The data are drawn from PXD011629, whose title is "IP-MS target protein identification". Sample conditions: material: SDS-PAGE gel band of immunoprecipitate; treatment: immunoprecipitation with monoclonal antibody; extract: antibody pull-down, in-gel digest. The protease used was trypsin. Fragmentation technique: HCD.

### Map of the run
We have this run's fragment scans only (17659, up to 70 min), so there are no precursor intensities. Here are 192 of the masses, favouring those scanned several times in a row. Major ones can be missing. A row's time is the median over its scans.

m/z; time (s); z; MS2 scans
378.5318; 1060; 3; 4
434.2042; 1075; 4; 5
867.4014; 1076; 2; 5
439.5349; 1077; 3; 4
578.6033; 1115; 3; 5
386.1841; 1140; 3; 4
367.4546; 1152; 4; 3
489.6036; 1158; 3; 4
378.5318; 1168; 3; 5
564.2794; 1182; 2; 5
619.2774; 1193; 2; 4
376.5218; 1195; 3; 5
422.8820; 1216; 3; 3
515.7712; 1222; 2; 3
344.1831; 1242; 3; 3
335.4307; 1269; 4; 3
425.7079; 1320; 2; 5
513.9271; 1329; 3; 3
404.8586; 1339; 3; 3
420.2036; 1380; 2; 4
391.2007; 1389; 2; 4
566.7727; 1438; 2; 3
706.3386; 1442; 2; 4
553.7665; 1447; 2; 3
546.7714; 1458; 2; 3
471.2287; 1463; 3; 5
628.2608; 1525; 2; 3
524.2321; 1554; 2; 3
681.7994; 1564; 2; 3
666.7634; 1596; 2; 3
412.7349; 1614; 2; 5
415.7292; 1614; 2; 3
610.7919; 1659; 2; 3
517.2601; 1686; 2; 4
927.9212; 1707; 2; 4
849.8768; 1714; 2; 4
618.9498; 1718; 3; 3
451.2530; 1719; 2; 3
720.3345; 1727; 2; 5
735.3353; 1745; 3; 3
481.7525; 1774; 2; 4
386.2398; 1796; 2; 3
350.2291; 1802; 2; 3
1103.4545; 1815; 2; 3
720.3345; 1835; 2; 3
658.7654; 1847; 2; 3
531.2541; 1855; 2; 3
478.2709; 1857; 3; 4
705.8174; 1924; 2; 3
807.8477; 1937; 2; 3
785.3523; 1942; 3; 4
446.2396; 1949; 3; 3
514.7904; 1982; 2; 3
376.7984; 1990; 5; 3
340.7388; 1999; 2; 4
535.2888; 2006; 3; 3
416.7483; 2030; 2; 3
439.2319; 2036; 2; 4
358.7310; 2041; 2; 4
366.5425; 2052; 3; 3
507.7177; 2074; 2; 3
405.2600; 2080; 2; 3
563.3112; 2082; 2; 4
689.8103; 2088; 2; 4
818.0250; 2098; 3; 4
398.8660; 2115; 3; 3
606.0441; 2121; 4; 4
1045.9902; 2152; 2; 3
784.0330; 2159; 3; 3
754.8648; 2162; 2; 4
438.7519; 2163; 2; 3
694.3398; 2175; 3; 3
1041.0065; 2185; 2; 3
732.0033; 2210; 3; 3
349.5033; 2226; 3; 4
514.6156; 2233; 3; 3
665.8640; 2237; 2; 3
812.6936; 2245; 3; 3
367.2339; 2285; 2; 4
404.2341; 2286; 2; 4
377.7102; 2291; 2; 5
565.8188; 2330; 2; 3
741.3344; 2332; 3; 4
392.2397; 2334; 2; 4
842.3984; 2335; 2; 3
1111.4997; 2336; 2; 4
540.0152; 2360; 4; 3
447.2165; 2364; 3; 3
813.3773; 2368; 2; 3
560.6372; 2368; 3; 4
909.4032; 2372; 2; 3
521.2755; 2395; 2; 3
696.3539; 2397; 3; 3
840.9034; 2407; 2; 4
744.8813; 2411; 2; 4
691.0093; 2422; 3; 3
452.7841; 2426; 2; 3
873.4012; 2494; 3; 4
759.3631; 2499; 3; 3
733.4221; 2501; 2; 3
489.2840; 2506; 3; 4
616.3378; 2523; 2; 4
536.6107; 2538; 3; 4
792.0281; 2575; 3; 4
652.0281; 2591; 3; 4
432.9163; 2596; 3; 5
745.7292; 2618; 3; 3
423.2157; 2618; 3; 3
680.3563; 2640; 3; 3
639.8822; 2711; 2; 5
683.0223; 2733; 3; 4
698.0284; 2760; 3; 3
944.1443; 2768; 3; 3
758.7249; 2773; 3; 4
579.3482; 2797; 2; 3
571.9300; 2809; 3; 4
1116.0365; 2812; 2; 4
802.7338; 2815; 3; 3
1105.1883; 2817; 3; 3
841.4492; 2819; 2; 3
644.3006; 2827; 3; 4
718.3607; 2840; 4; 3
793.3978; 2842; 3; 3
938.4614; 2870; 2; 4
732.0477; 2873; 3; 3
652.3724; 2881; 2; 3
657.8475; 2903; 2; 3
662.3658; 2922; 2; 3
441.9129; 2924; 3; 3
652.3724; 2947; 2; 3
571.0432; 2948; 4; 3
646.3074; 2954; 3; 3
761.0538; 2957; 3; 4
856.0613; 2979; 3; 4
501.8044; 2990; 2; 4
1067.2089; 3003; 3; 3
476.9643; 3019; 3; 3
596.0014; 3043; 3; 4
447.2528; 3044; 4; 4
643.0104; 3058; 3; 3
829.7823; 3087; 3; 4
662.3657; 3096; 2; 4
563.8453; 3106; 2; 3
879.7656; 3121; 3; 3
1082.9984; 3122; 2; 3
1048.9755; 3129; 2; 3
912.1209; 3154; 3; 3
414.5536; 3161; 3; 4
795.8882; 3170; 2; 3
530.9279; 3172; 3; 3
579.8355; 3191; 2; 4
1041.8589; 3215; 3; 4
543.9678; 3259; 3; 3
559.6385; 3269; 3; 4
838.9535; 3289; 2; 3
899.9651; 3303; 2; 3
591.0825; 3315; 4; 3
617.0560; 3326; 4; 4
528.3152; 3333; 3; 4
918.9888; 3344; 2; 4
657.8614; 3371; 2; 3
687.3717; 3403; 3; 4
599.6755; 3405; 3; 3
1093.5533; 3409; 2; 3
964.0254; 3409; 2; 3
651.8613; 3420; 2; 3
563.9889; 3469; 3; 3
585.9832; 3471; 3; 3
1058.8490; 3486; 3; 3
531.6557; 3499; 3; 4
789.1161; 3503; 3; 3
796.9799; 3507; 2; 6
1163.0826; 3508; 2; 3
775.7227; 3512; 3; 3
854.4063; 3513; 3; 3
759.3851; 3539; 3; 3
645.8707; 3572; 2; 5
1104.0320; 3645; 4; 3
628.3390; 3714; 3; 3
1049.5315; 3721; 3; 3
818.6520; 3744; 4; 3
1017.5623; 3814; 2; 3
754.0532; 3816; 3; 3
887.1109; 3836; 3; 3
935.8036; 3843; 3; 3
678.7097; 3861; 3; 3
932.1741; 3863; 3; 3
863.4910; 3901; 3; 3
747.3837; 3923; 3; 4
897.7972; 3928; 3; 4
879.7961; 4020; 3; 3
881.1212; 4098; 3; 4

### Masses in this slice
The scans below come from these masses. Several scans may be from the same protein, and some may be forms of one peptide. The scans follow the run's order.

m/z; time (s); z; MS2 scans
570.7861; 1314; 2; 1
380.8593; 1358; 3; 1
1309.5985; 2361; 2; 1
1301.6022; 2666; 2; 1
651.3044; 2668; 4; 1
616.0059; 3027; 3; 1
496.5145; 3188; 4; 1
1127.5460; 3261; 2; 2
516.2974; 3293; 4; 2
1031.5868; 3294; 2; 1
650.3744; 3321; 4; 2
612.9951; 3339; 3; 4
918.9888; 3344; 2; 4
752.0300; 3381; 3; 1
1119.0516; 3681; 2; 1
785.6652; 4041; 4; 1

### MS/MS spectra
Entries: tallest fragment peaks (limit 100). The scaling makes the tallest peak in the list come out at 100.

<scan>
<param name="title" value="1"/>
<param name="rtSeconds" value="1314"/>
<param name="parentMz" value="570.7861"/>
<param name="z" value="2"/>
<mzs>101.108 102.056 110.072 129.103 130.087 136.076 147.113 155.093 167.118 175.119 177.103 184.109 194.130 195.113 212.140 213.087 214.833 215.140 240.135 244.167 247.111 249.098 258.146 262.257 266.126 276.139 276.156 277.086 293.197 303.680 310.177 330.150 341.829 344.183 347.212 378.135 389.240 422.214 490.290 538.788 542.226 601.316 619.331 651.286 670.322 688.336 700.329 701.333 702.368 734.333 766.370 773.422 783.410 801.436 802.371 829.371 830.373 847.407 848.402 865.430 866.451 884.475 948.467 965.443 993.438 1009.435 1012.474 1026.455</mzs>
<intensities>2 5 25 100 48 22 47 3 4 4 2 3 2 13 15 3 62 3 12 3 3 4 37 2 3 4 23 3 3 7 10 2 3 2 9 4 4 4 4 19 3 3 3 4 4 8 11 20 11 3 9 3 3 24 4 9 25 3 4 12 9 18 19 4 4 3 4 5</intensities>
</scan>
What each peak is: 101.108 a1; 102.056 immonium E; 129.103 y1-H2O; 130.087 y1-NH3; 147.113 y1; 212.140 b2-CH4SO; 258.146 y2-H2O; 276.139 b2; 276.156 y2; 344.183 int. ETI; 347.212 a3; 378.135 int. M(+15.99)ET; 389.240 y3; 490.290 y4; 538.788 precursor-CH4SO 2+; 601.316 y5-H2O; 619.331 y5; 651.286 b5; 688.336 b6-CH4SO; 702.368 y6-CH4SO; 734.333 b6-H2O; 766.370 y6; 801.436 y7-CH4SO; 847.407 b7-H2O; 848.402 b7-NH3; 865.430 b7; 1012.474 y8
Rank 1: KM(+15.99)VM(+15.99)ETIEK
How sure: very high
Lower-ranked matches: n/a
Protein: Splicing factor 3B subunit 1 (SF3B1, O75533, Homo sapiens)

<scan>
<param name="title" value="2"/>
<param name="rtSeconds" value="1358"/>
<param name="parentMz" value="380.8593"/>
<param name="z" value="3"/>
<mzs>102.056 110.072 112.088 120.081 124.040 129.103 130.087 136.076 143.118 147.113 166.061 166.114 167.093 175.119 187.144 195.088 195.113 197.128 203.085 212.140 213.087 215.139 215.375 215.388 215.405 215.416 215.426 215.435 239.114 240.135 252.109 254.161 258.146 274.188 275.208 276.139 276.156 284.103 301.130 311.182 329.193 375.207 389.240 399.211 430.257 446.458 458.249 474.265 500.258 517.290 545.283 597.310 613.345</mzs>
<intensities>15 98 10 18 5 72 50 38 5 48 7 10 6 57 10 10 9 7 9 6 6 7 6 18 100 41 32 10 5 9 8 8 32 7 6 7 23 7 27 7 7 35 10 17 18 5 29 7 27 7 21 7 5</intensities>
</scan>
Same neutral mass as scan 1, at another charge. Recurring here: scan 1's b2, y1, y2 and y3.
What each peak is: 102.056 immonium E; 129.103 y1-H2O; 130.087 y1-NH3; 147.113 y1; 212.140 b2-CH4SO; 258.146 y2-H2O; 276.139 b2; 276.156 y2; 375.207 b3; 389.240 y3
Rank 1: KM(+15.99)VM(+15.99)ETIEK
How sure: very high
Lower-ranked matches: n/a
Protein: Splicing factor 3B subunit 1 (SF3B1, O75533, Homo sapiens)

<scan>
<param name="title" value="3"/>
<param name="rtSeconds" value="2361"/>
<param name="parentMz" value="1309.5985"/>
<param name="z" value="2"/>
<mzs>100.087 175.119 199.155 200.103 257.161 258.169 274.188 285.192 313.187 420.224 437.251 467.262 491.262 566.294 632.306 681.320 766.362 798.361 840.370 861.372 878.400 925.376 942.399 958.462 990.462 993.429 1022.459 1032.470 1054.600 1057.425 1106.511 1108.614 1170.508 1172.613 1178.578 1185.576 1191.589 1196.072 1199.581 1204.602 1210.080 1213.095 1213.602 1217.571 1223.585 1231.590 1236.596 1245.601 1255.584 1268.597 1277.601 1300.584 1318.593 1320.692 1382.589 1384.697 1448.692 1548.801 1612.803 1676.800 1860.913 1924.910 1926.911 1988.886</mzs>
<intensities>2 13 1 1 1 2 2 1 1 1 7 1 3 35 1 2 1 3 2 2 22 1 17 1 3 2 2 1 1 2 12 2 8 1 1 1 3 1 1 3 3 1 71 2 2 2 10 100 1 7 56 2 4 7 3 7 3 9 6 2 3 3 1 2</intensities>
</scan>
What each peak is: 175.119 y1; 200.103 b3; 257.161 y2-NH3; 274.188 y2; 285.192 a4; 313.187 b4; 420.224 y3-NH3; 437.251 y3; 467.262 b6-H2O; 566.294 y4; 681.320 y5; 878.400 y7-CH4SO; 925.376 y7-NH3; 942.399 y7; 993.429 y8-CH4SO; 1057.425 y8; 1106.511 y9-CH4SO; 1170.508 y9; 1277.601 precursor-CH4SO 2+; 1300.584 precursor-H2O 2+; 1318.593 y11-CH4SO; 1382.589 y11; 1448.692 b14; 1676.800 b16
Rank 1: AAGLATM(+31.99)ISTMRPDIDNM(+15.99)DEYVR
How sure: moderate
Lower-ranked matches: AAGLATMISTM(+31.99)RPDIDNM(+15.99)DEYVR - very low
These differ only in where the modification sits.
Protein: Splicing factor 3B subunit 1 (SF3B1, O75533, Homo sapiens)

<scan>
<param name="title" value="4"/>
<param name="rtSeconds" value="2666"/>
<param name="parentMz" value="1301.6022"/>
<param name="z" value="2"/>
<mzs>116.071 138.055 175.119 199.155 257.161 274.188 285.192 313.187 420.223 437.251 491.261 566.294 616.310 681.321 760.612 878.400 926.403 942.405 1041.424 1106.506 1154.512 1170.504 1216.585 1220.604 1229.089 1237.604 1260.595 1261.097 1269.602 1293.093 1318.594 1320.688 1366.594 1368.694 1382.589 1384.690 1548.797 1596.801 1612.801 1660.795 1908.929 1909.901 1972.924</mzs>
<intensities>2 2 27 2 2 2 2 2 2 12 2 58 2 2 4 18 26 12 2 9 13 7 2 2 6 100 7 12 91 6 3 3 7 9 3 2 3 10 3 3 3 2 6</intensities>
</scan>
What each peak is: 175.119 y1; 257.161 y2-NH3; 274.188 y2; 285.192 a4; 313.187 b4; 420.223 y3-NH3; 437.251 y3; 566.294 y4; 616.310 b7; 681.321 y5; 878.400 y7-CH4SO; 942.405 y7; 1106.506 y9-CH4SO; 1170.504 y9; 1220.604 b12; 1269.602 precursor-CH4SO 2+; 1293.093 precursor-NH3 2+; 1318.594 y11-CH4SO; 1368.694 b14-CH4SO; 1382.589 y11; 1596.801 b16-CH4SO; 1660.795 b16
Rank 1: AAGLATMISTM(+15.99)RPDIDNM(+15.99)DEYVR
How sure: moderate
Lower-ranked matches: AAGLATM(+15.99)ISTMRPDIDNM(+15.99)DEYVR - very low; AAGLATM(+15.99)ISTM(+15.99)RPDIDNMDEYVR - very low
These differ only in where the modification sits.
Protein: Splicing factor 3B subunit 1 (SF3B1, O75533, Homo sapiens)

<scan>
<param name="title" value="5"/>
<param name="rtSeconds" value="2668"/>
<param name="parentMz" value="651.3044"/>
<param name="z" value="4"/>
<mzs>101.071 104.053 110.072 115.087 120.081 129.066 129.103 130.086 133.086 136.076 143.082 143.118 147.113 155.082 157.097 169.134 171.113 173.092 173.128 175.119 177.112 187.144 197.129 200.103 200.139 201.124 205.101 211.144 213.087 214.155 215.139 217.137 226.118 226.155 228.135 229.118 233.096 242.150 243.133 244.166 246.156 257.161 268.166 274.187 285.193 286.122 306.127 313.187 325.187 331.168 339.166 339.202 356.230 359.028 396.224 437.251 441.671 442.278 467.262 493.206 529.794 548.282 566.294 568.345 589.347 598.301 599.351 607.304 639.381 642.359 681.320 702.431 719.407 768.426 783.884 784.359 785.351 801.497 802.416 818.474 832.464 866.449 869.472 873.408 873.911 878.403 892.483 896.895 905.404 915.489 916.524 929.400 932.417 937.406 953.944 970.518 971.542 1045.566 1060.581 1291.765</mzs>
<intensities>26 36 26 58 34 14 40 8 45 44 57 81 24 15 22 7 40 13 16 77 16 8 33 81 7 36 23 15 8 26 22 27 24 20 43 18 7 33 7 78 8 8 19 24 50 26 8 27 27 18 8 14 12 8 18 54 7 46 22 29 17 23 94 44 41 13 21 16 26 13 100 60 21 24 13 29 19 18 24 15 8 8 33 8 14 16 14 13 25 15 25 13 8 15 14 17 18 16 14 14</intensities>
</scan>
What each peak is: 104.053 immonium M; 115.087 a2; 136.076 immonium Y; 143.082 b2; 175.119 y1; 200.103 b3; 242.150 int. AGL; 257.161 y2-NH3; 274.187 y2; 285.193 a4; 313.187 b4; 437.251 y3; 467.262 b6-H2O; 548.282 y4-H2O; 566.294 y4; 598.301 b7-H2O; 681.320 y5; 878.403 y7-CH4SO; 905.404 y15-CH4SO 2+; 937.406 y15 2+
Rank 1: AAGLATMISTM(+15.99)RPDIDNM(+15.99)DEYVR
How sure: high
Lower-ranked matches: n/a
Protein: Splicing factor 3B subunit 1 (SF3B1, O75533, Homo sapiens)

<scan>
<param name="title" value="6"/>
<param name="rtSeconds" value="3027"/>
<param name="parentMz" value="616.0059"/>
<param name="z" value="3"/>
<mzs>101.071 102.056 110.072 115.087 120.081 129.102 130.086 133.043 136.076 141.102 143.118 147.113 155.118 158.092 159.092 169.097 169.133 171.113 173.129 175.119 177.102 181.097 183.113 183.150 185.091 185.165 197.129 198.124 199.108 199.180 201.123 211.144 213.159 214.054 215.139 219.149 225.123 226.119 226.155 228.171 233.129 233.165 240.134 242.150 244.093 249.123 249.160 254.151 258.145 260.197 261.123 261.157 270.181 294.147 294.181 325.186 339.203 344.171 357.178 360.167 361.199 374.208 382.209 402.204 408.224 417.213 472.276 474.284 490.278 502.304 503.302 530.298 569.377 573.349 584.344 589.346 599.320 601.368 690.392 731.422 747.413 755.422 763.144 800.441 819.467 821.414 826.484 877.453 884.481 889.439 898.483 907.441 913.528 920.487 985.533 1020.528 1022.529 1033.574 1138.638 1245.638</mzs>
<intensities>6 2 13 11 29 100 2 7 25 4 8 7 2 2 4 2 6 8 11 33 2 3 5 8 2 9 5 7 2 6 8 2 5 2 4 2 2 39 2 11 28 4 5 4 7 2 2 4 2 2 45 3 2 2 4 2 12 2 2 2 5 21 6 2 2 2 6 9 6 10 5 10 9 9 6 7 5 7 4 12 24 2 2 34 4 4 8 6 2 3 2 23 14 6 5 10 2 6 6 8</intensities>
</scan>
What each peak is: 101.071 immonium Q; 133.043 immonium C(cam); 136.076 immonium Y; 158.092 y1-NH3; 159.092 immonium W; 175.119 y1; 211.144 b2-NH3; 228.171 b2; 240.134 int. GTV-H2O; 258.145 int. GTV; 339.203 int. LPQ; 360.167 y2-NH3; 374.208 y6 2+; 490.278 y3; 502.304 int. KPYL; 584.344 b5-NH3; 589.346 y4; 599.320 int. PYLPQ; 601.368 b5; 690.392 y5; 747.413 y6; 826.484 b7; 889.439 y7-H2O; 907.441 y7; 1020.528 y8; 1245.638 y10
Rank 1: VKPYLPQIC(+57.02)GTVLW(+15.99)R
How sure: very low
Lower-ranked matches: n/a
Protein: Splicing factor 3B subunit 1 (SF3B1, O75533, Homo sapiens), if the peptide is right

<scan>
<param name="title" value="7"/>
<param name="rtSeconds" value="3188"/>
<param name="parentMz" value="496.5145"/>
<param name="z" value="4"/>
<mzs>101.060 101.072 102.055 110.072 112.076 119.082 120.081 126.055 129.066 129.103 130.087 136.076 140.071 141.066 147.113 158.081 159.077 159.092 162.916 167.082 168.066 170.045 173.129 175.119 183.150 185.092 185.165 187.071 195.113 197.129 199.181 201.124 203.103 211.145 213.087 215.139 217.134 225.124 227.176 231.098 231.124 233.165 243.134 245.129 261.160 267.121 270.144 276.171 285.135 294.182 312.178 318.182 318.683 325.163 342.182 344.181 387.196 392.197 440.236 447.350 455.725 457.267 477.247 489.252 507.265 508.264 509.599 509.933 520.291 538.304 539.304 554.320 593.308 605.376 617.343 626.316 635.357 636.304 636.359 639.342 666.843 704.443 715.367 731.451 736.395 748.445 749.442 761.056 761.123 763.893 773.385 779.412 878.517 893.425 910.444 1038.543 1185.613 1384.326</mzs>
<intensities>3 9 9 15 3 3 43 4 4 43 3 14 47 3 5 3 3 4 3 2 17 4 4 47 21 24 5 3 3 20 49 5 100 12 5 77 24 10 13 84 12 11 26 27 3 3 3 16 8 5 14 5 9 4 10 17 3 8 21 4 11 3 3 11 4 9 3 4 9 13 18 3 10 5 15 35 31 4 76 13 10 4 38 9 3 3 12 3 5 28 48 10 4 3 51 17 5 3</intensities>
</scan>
What each peak is: 101.072 immonium Q; 102.055 immonium E; 110.072 immonium H; 120.081 immonium F; 159.092 immonium W; 175.119 y1; 183.150 int. LP-CO; 195.113 int. PP; 199.181 int. IL-CO; 203.103 a2; 211.145 int. LP; 213.087 b2-H2O; 215.139 int. EI-CO; 217.134 int. PF-CO; 225.124 int. EI-H2O; 227.176 int. IL; 231.098 b2; 243.134 int. EI; 245.129 int. PF; 276.171 int. FK; 285.135 int. HF; 312.178 y2; 342.182 int. PPF; 344.181 b3; 387.196 y5 2+; 392.197 int. PFF; 440.236 y3; 455.725 y6 2+; 457.267 b4; 477.247 y10 3+; 489.252 int. PPFF; 509.599 y11 3+; 509.933 y11 3+ M+1; 520.291 int. PFFK; 554.320 b5; 593.308 y8 2+; 617.343 int. PPFFK; 626.316 y4; 666.843 y9 2+; 715.367 y10 2+; 763.893 y11 2+; 773.385 y5; 893.425 y6-NH3; 910.444 y6; 1038.543 y7; 1185.613 y8
Rank 1: TEILPPFFKHFWQHR
How sure: very high
Lower-ranked matches: n/a
Protein: Splicing factor 3B subunit 1 (SF3B1, O75533, Homo sapiens)

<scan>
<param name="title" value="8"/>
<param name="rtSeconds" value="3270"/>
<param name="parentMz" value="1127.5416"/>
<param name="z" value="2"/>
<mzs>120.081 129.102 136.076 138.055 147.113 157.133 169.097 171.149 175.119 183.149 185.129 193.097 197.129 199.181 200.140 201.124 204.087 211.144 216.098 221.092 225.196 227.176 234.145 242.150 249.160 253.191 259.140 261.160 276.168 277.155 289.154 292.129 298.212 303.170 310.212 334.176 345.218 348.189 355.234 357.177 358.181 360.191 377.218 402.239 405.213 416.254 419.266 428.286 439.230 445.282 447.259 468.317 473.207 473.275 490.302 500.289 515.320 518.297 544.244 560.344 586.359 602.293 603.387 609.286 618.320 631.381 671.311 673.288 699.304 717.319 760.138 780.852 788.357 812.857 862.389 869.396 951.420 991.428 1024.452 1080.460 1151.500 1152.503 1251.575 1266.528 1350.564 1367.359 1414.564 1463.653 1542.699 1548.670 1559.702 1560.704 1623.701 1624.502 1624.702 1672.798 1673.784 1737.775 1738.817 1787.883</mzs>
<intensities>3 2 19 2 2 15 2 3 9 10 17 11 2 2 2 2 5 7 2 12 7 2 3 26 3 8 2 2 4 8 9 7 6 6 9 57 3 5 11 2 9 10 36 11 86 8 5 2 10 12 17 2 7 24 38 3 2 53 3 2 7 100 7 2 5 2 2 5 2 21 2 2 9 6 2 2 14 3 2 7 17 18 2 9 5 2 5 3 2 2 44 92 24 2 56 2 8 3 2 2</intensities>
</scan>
What each peak is: 136.076 immonium Y; 157.133 a2; 175.119 y1; 185.129 b2; 242.150 b3; 259.140 y2-NH3; 276.168 y2; 334.176 int. IGY; 358.181 int. PLM(+15.99); 377.218 a4; 405.213 b4; 439.230 y3; 447.259 int. IGYL; 473.207 int. PLM(+15.99)D; 490.302 a5; 500.289 b5-H2O; 518.297 b5; 544.244 int. PLM(+15.99)DA; 602.293 y4; 603.387 a6; 631.381 b6; 673.288 int. PLM(+15.99)DAE; 699.304 y5-H2O; 717.319 y5; 788.357 y6; 951.420 y7; 1080.460 y8; 1151.500 y9; 1152.503 y9 M+1; 1266.528 y10; 1559.702 y13-CH4SO; 1623.701 y13
Rank 1: AIGYLIPLM(+15.99)DAEYAN(+0.98)YYTR
How sure: very high
Lower-ranked matches: n/a
Protein: Splicing factor 3B subunit 1 (SF3B1, O75533, Homo sapiens)

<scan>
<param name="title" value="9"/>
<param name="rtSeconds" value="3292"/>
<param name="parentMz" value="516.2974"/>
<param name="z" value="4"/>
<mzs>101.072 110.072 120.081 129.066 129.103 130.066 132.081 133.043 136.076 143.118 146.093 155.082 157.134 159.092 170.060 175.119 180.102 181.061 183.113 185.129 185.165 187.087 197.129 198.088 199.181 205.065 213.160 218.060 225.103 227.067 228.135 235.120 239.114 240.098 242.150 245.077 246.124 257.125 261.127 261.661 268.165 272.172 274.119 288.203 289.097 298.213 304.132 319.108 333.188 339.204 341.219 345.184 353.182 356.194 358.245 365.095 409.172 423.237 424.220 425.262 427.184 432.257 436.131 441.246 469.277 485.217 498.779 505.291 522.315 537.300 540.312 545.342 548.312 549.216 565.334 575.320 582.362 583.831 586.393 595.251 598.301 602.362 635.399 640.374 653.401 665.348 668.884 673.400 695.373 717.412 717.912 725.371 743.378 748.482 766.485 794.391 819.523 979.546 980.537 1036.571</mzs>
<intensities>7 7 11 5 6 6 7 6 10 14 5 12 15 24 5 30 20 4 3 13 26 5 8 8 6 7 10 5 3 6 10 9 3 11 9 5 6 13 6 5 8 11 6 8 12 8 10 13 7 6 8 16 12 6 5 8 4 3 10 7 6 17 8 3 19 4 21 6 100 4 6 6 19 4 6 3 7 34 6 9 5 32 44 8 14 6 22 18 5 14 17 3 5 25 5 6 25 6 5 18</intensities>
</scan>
What each peak is: 101.072 immonium Q; 110.072 immonium H; 133.043 immonium C(cam); 175.119 y1; 185.165 a2; 213.160 b2; 261.661 y4 2+; 288.203 y2; 289.097 int. GC(+57.02)A; 298.213 int. IAI; 341.219 b3; 356.194 int. VQQ; 365.095 int. M(+15.99)GC(+57.02); 425.262 y3; 436.131 int. M(+15.99)GC(+57.02)A; 441.246 int. QQIA; 469.277 b4; 505.291 y4-NH3; 522.315 y4; 565.334 b5-NH3; 582.362 b5; 635.399 y5; 653.401 b6; 748.482 y6; 766.485 b7; 819.523 y7; 979.546 y8; 1036.571 y9
Rank 1: IVQQIAILM(+15.99)GC(+57.02)AILPHLR
How sure: very high
Lower-ranked matches: n/a
Protein: Splicing factor 3B subunit 1 (SF3B1, O75533, Homo sapiens)

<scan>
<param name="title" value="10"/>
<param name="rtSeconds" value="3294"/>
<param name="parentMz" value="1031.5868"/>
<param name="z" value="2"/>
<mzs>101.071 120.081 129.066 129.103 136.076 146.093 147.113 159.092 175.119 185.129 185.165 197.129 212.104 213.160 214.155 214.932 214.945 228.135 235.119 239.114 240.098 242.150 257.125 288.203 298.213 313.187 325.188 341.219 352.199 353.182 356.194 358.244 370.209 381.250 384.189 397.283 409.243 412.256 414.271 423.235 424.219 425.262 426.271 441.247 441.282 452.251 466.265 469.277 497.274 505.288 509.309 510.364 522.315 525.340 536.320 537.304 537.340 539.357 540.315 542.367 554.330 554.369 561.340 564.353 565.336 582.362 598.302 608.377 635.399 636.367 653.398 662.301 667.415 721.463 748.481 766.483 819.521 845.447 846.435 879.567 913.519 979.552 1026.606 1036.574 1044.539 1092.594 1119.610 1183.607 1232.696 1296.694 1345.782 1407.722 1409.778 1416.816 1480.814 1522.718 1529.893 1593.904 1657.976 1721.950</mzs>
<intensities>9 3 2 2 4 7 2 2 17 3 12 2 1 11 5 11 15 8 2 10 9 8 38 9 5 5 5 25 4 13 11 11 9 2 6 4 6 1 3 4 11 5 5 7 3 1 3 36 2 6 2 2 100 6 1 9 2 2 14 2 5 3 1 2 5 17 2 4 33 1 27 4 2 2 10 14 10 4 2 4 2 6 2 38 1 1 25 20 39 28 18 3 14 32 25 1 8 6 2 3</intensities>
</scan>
Same neutral mass as scan 9, at another charge and at about the same time. Recurring here: that scan's y2, y3, y4, y5, y6, y7, y8 and y9.
What each peak is: 101.071 immonium Q; 175.119 y1; 185.129 int. IA; 185.165 a2; 213.160 b2; 214.155 int. QI-CO; 228.135 int. VQ; 235.119 int. PH; 242.150 int. QI; 257.125 int. QQ; 288.203 y2; 298.213 int. IAI; 313.187 int. QIA; 341.219 b3; 356.194 int. VQQ; 370.209 int. QQI; 425.262 y3; 426.271 int. QIAI; 441.247 int. QQIA; 441.282 a4; 452.251 b4-NH3; 469.277 b4; 505.288 y4-NH3; 522.315 y4; 554.369 a5; 564.353 b5-H2O; 565.336 b5-NH3; 582.362 b5; 635.399 y5; 636.367 b6-NH3; 653.398 b6; 748.481 y6; 766.483 b7; 819.521 y7; 879.567 b8; 979.552 y8; 1026.606 b9; 1036.574 y9; 1119.610 y10-CH4SO; 1183.607 y10; 1232.696 y11-CH4SO; 1296.694 y11; 1345.782 y12-CH4SO; 1409.778 y12; 1416.816 y13-CH4SO; 1480.814 y13; 1529.893 y14-CH4SO; 1593.904 y14; 1721.950 y15
Rank 1: IVQQIAILM(+15.99)GC(+57.02)AILPHLR
How sure: very high
Lower-ranked matches: n/a
Protein: Splicing factor 3B subunit 1 (SF3B1, O75533, Homo sapiens)

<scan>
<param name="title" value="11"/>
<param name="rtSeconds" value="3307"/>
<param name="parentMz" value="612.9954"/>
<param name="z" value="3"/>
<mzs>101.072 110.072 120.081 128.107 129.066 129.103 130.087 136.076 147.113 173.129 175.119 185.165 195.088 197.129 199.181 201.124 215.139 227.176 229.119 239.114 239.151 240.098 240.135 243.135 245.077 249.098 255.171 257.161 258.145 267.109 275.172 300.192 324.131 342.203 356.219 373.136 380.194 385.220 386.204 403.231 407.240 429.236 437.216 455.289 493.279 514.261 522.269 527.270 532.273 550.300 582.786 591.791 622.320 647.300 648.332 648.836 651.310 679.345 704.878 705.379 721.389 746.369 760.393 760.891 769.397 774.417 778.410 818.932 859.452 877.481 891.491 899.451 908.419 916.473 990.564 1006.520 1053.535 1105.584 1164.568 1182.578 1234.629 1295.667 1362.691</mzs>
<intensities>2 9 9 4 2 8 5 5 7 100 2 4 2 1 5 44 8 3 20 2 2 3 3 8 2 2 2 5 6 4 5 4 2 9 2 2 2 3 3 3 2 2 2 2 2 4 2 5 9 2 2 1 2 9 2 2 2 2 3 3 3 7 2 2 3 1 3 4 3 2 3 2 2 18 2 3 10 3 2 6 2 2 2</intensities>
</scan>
What each peak is: 101.072 immonium Q; 110.072 immonium H; 129.103 y1-H2O; 130.087 y1-NH3; 147.113 y1; 173.129 a2; 195.088 int. HG; 199.181 int. II-CO; 201.124 b2; 215.139 int. EI-CO; 227.176 int. II; 229.119 int. VE; 239.114 int. EH-CO; 243.135 int. EI; 245.077 int. DE; 249.098 int. EH-H2O; 257.161 y2-H2O; 258.145 y2-NH3; 267.109 int. EH; 275.172 y2; 300.192 b3; 324.131 int. EHG; 342.203 int. LVE; 356.219 int. EII; 373.136 int. DEQ; 380.194 int. IEH; 385.220 y3-H2O; 386.204 y3-NH3; 403.231 y3; 407.240 int. HGLV; 429.236 b4; 437.216 int. IEHG; 455.289 int. LVEI; 493.279 int. IIEH; 514.261 y4-H2O; 527.270 y9 2+; 532.273 y4; 582.786 y10-H2O 2+; 591.791 y10 2+; 647.300 y5; 648.332 y11 2+; 648.836 y11 2+ M+1; 704.878 y12 2+; 705.379 y12 2+ M+1; 746.369 y6; 760.393 y13-H2O 2+; 760.891 y13-NH3 2+; 769.397 y13 2+; 818.932 y14 2+; 859.452 y7; 899.451 y8-NH3; 916.473 y8; 1053.535 y9; 1164.568 y10-H2O; 1182.578 y10; 1295.667 y11
Rank 1: SLVEIIEHGLVDEQQK
How sure: very high
Lower-ranked matches: n/a
Protein: Splicing factor 3B subunit 1 (SF3B1, O75533, Homo sapiens)

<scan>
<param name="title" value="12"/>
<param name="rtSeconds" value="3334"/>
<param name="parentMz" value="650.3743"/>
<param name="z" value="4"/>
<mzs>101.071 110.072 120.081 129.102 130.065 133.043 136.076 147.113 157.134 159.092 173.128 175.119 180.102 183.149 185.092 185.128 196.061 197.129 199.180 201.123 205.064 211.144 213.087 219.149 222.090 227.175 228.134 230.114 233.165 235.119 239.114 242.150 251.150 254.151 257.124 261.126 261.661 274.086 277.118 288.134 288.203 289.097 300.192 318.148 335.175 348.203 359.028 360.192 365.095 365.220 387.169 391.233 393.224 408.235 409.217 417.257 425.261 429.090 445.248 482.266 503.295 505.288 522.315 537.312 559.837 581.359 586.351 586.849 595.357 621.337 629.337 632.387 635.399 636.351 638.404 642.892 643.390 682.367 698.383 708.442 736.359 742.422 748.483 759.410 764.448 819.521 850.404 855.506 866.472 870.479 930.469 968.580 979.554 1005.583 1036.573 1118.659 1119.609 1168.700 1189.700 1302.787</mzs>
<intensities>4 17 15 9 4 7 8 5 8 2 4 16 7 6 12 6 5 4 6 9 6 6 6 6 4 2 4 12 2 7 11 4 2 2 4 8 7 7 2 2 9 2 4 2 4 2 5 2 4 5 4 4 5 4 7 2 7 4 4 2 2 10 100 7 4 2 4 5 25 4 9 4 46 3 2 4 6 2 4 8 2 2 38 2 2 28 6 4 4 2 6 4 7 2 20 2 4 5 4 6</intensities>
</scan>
Compared with scan 9, the neutral mass is about 536.31 Da heavier. Shared peaks include scan 9's y3, y4, y4 2+, y5, y6, y7, y8 and y9. Shifted by that mass: that scan's b4 to 1005.583 (b9 here), b5 to 1118.659 (b10 here), b6 to 1189.700 (b11 here), b7 to 1302.787 (b12 here).
What each peak is: 101.071 immonium Q; 110.072 immonium H; 133.043 immonium C(cam); 157.134 int. IA-CO; 175.119 y1; 183.149 int. LP-CO; 185.128 int. IA; 199.180 int. IL-CO; 205.064 int. M(+15.99)G; 211.144 int. LP; 227.175 int. IL; 228.134 int. VQ; 235.119 int. PH; 239.114 b2; 242.150 int. QI; 251.150 int. HL; 257.124 int. QQ; 261.126 int. LM(+15.99); 261.661 y4 2+; 288.203 y2; 289.097 int. GC(+57.02)A; 318.148 int. LM(+15.99)G; 348.203 int. LPH; 365.095 int. M(+15.99)GC(+57.02); 408.235 y3-NH3; 409.217 b4; 425.261 y3; 445.248 int. AILM(+15.99); 503.295 b9 2+; 505.288 y4-NH3; 522.315 y4; 537.312 b5; 559.837 b10 2+; 586.351 b11-H2O 2+; 586.849 b11-NH3 2+; 595.357 b11 2+; 632.387 b6-H2O; 635.399 y5; 642.892 b12-H2O 2+; 643.390 b12-NH3 2+; 708.442 b13 2+; 748.483 y6; 819.521 y7; 979.554 y8; 1005.583 b9; 1036.573 y9; 1118.659 b10; 1119.609 y10-CH4SO; 1189.700 b11; 1302.787 b12
Rank 1: HTGIKIVQQIAILM(+15.99)GC(+57.02)AILPHLR
How sure: very high
Lower-ranked matches: n/a
Protein: Splicing factor 3B subunit 1 (SF3B1, O75533, Homo sapiens)

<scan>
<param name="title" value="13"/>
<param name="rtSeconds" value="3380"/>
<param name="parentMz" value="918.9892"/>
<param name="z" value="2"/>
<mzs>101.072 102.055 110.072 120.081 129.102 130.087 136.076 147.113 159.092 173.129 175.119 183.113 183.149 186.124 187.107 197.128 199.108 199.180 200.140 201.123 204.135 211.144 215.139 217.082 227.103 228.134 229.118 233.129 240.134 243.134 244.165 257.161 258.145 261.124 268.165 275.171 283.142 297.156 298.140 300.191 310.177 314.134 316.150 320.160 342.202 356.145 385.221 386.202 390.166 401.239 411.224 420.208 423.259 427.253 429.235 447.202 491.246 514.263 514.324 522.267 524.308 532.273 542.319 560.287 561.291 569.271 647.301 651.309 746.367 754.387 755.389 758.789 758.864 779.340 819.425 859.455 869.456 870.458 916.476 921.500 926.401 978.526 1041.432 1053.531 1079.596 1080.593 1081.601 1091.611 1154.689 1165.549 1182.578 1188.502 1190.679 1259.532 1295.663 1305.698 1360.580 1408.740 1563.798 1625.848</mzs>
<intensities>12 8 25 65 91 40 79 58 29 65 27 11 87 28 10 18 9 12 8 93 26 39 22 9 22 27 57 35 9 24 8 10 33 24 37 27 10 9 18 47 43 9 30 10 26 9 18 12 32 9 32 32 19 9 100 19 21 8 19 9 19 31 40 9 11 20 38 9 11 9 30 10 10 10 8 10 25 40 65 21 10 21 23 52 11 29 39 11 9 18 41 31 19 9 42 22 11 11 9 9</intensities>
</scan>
Same neutral mass as scan 11, at another charge. Recurring here: that scan's y4, y5, y6, y7, y8, y9, y10 and y11.
What each peak is: 101.072 immonium Q; 102.055 immonium E; 110.072 immonium H; 129.102 y1-H2O; 130.087 y1-NH3; 147.113 y1; 173.129 a2; 183.113 b2-H2O; 201.123 b2; 257.161 y2-H2O; 258.145 y2-NH3; 275.171 y2; 300.191 b3; 342.202 int. LVE; 385.221 y3-H2O; 386.202 y3-NH3; 401.239 a4; 411.224 b4-H2O; 429.235 b4; 514.263 y4-H2O; 514.324 a5; 524.308 b5-H2O; 532.273 y4; 542.319 b5; 647.301 y5; 746.367 y6; 859.455 y7; 916.476 y8; 921.500 b8; 978.526 b9; 1053.531 y9; 1091.611 b10; 1165.549 y10-NH3; 1182.578 y10; 1190.679 b11; 1295.663 y11; 1305.698 b12; 1408.740 y12
Rank 1: SLVEIIEHGLVDEQQK
How sure: very high
Lower-ranked matches: n/a
Protein: Splicing factor 3B subunit 1 (SF3B1, O75533, Homo sapiens)
Further peaks fit a co-eluting peptide: LDSVESVLPYEYTAFDFC(+57.02)QASEGK, charge 3, m/z 919.09; its peaks: 204.135 y2; 229.118 b2; 316.150 b3; 420.208 y4; 491.246 y5; 779.340 y7; 926.401 y8; 1041.432 y9; 1188.502 y10; 1259.532 y11; 1360.580 y12

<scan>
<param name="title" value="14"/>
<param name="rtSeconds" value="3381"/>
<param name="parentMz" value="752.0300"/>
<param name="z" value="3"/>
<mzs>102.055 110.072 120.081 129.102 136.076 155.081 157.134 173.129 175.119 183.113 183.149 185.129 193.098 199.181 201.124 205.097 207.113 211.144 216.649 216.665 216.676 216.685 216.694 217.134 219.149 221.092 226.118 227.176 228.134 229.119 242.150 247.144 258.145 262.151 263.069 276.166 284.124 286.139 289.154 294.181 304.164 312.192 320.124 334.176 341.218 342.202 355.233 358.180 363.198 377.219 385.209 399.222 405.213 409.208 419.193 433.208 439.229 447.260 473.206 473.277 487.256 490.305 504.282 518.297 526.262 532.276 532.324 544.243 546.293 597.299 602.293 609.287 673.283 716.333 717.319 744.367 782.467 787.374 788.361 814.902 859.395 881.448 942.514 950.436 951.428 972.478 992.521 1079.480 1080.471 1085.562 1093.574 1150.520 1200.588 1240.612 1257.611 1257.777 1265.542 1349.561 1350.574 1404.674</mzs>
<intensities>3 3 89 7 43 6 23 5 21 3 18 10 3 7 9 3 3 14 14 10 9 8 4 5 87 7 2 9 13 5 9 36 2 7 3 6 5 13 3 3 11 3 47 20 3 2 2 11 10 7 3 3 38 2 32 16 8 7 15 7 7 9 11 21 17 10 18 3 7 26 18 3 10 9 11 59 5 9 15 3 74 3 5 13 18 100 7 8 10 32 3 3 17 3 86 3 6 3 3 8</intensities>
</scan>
What each peak is: 102.055 immonium E; 136.076 immonium Y; 157.134 a2; 175.119 y1; 185.129 b2; 242.150 b3; 276.166 y2; 334.176 int. IGY; 358.180 int. PLM(+15.99); 377.219 a4; 405.213 b4; 439.229 y3; 447.260 int. IGYL; 473.206 int. PLM(+15.99)D; 490.305 a5; 518.297 b5; 544.243 int. PLM(+15.99)DA; 602.293 y4; 673.283 int. PLM(+15.99)DAE; 716.333 y5; 787.374 y6; 859.395 y14-H2O 2+; 950.436 y7; 1079.480 y8; 1085.562 b10-H2O; 1150.520 y9; 1265.542 y10
Rank 1: AIGYLIPLM(+15.99)DAEYANYYTR with an M+1 precursor
How sure: very low
Lower-ranked matches: AIGYLIPLM(+15.99)DAEYAN(+0.98)YYTR - very low
A deamidated peptide is hard to tell from a heavier isotope of the unmodified one.
Protein: Splicing factor 3B subunit 1 (SF3B1, O75533, Homo sapiens), if the peptide is right

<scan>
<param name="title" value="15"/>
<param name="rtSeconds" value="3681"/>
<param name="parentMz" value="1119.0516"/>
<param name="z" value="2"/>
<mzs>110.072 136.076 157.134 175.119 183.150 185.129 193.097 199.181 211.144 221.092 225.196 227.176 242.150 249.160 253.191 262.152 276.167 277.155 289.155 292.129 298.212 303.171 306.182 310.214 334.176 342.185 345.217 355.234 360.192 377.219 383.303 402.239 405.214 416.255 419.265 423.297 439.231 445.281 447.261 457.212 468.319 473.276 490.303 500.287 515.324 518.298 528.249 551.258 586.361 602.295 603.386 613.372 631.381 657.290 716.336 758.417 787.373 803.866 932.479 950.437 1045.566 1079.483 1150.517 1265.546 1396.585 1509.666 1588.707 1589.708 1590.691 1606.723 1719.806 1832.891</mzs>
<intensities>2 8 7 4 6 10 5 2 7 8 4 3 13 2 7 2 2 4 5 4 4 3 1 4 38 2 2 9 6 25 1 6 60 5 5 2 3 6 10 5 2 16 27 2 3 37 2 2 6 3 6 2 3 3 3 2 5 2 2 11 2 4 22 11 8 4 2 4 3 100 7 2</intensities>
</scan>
Against scan 8, this peptide measures about 16.98 Da lighter. Recurring here: scan 8's b3, b4, b5, b6, y1, y2, y3 and y4. Moved by the same mass: that scan's y13 to 1606.723.
What each peak is: 136.076 immonium Y; 157.134 a2; 175.119 y1; 183.150 int. IP-CO; 185.129 b2; 193.097 int. GY-CO; 199.181 int. LI-CO; 211.144 int. IP; 221.092 int. GY; 227.176 int. LI; 242.150 b3; 249.160 int. YL-CO; 276.167 y2; 277.155 int. YL; 334.176 int. IGY; 342.185 int. PLM; 377.219 a4; 405.214 b4; 439.231 y3; 447.261 int. IGYL; 457.212 int. PLMD; 490.303 a5; 500.287 b5-H2O; 518.298 b5; 528.249 int. PLMDA; 602.295 y4; 603.386 a6; 613.372 b6-H2O; 631.381 b6; 657.290 int. PLMDAE; 716.336 y5; 787.373 y6; 803.866 y13 2+; 950.437 y7; 1079.483 y8; 1150.517 y9; 1265.546 y10; 1396.585 y11; 1509.666 y12; 1588.707 y13-H2O; 1589.708 y13-NH3; 1606.723 y13; 1719.806 y14; 1832.891 y15
Rank 1: AIGYLIPLMDAEYANYYTR
How sure: very high
Lower-ranked matches: n/a
Protein: Splicing factor 3B subunit 1 (SF3B1, O75533, Homo sapiens)

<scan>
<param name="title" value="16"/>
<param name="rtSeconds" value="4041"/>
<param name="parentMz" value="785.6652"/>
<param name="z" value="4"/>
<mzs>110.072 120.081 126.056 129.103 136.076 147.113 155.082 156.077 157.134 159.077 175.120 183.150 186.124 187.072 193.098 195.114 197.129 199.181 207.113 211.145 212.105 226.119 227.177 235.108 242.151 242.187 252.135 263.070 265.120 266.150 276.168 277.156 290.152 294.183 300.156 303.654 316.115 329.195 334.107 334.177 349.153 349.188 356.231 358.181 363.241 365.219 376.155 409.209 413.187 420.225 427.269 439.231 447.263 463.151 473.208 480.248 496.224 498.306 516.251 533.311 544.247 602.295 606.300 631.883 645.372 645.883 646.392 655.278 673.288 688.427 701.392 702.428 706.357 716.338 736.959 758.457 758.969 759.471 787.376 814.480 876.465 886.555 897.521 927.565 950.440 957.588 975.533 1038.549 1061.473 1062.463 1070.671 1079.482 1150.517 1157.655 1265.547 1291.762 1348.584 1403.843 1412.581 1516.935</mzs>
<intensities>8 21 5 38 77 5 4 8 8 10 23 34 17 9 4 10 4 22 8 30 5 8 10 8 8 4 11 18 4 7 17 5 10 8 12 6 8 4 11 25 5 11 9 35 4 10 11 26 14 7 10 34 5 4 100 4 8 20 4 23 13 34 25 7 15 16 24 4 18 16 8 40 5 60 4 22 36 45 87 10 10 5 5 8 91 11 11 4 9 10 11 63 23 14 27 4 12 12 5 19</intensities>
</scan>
What each peak is: 120.081 immonium F; 136.076 immonium Y; 159.077 int. DA-CO; 175.120 y1; 183.150 int. IP-CO; 186.124 b2; 187.072 int. DA; 199.181 int. LI-CO; 207.113 int. YA-CO; 211.145 int. IP; 226.119 b3-NH3; 227.177 int. LI; 235.108 int. YA; 242.151 int. GLA; 242.187 int. LK; 263.070 int. M(+15.99)D; 265.120 int. YT; 276.168 y2; 277.156 int. YL; 290.152 int. AAF; 316.115 int. DAE; 334.107 int. M(+15.99)DA; 334.177 int. IGY; 349.153 int. YAN; 356.231 b4; 358.181 int. PLM(+15.99); 376.155 int. LM(+15.99)D; 427.269 b5; 439.231 y3; 447.263 int. IGYL; 463.151 int. M(+15.99)DAE; 473.208 int. PLM(+15.99)D; 498.306 b6; 544.247 int. PLM(+15.99)DA; 602.295 y4; 645.372 b7; 645.883 b13 2+; 673.288 int. PLM(+15.99)DAE; 702.428 b14 2+; 716.338 y5; 758.457 b8; 758.969 b15 2+; 759.471 b15 2+ M+1; 787.376 y6; 886.555 b9; 950.440 y7; 957.588 b10; 1061.473 y8-H2O; 1062.463 y8-NH3; 1070.671 b11; 1079.482 y8; 1150.517 y9; 1265.547 y10; 1348.584 y11-CH4SO; 1403.843 b14; 1412.581 y11; 1516.935 b15
Rank 1: GKGLAAFLKAIGYLIPLM(+15.99)DAEYANYYTR with an M+1 precursor
How sure: very high
Lower-ranked matches: n/a
Protein: Splicing factor 3B subunit 1 (SF3B1, O75533, Homo sapiens)

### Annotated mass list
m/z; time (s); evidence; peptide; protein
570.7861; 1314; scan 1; KM(+15.99)VM(+15.99)ETIEK; SF3B1
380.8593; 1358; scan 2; KM(+15.99)VM(+15.99)ETIEK; SF3B1
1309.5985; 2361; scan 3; AAGLATM(+31.99)ISTMRPDIDNM(+15.99)DEYVR (site uncertain); SF3B1
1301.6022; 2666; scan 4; AAGLATMISTM(+15.99)RPDIDNM(+15.99)DEYVR (site uncertain); SF3B1
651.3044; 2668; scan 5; AAGLATMISTM(+15.99)RPDIDNM(+15.99)DEYVR; SF3B1
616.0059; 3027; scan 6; VKPYLPQIC(+57.02)GTVLW(+15.99)R (only a guess); SF3B1, if the peptide is right
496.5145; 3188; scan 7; TEILPPFFKHFWQHR; SF3B1
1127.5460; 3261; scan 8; AIGYLIPLM(+15.99)DAEYAN(+0.98)YYTR; SF3B1
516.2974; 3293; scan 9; IVQQIAILM(+15.99)GC(+57.02)AILPHLR; SF3B1
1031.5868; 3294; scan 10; IVQQIAILM(+15.99)GC(+57.02)AILPHLR; SF3B1
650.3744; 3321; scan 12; HTGIKIVQQIAILM(+15.99)GC(+57.02)AILPHLR; SF3B1
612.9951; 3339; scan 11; SLVEIIEHGLVDEQQK; SF3B1
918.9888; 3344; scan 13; SLVEIIEHGLVDEQQK; SF3B1
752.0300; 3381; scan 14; AIGYLIPLM(+15.99)DAEYANYYTR with an M+1 precursor (only a guess); SF3B1, if the peptide is right
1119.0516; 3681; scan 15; AIGYLIPLMDAEYANYYTR; SF3B1
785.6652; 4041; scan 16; GKGLAAFLKAIGYLIPLM(+15.99)DAEYANYYTR with an M+1 precursor; SF3B1

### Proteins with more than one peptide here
- Scans 1, 2, 3, 4, 5, 7, 8, 9, 10, 11, 12, 13, 15 and 16: 8 peptides of Splicing factor 3B subunit 1 (SF3B1, O75533, Homo sapiens). These scans cover residues 603-625, 662-700, 740-767, 808-822 and 866-874 of its 1304 residues. Scans 6 and 14 may belong here too.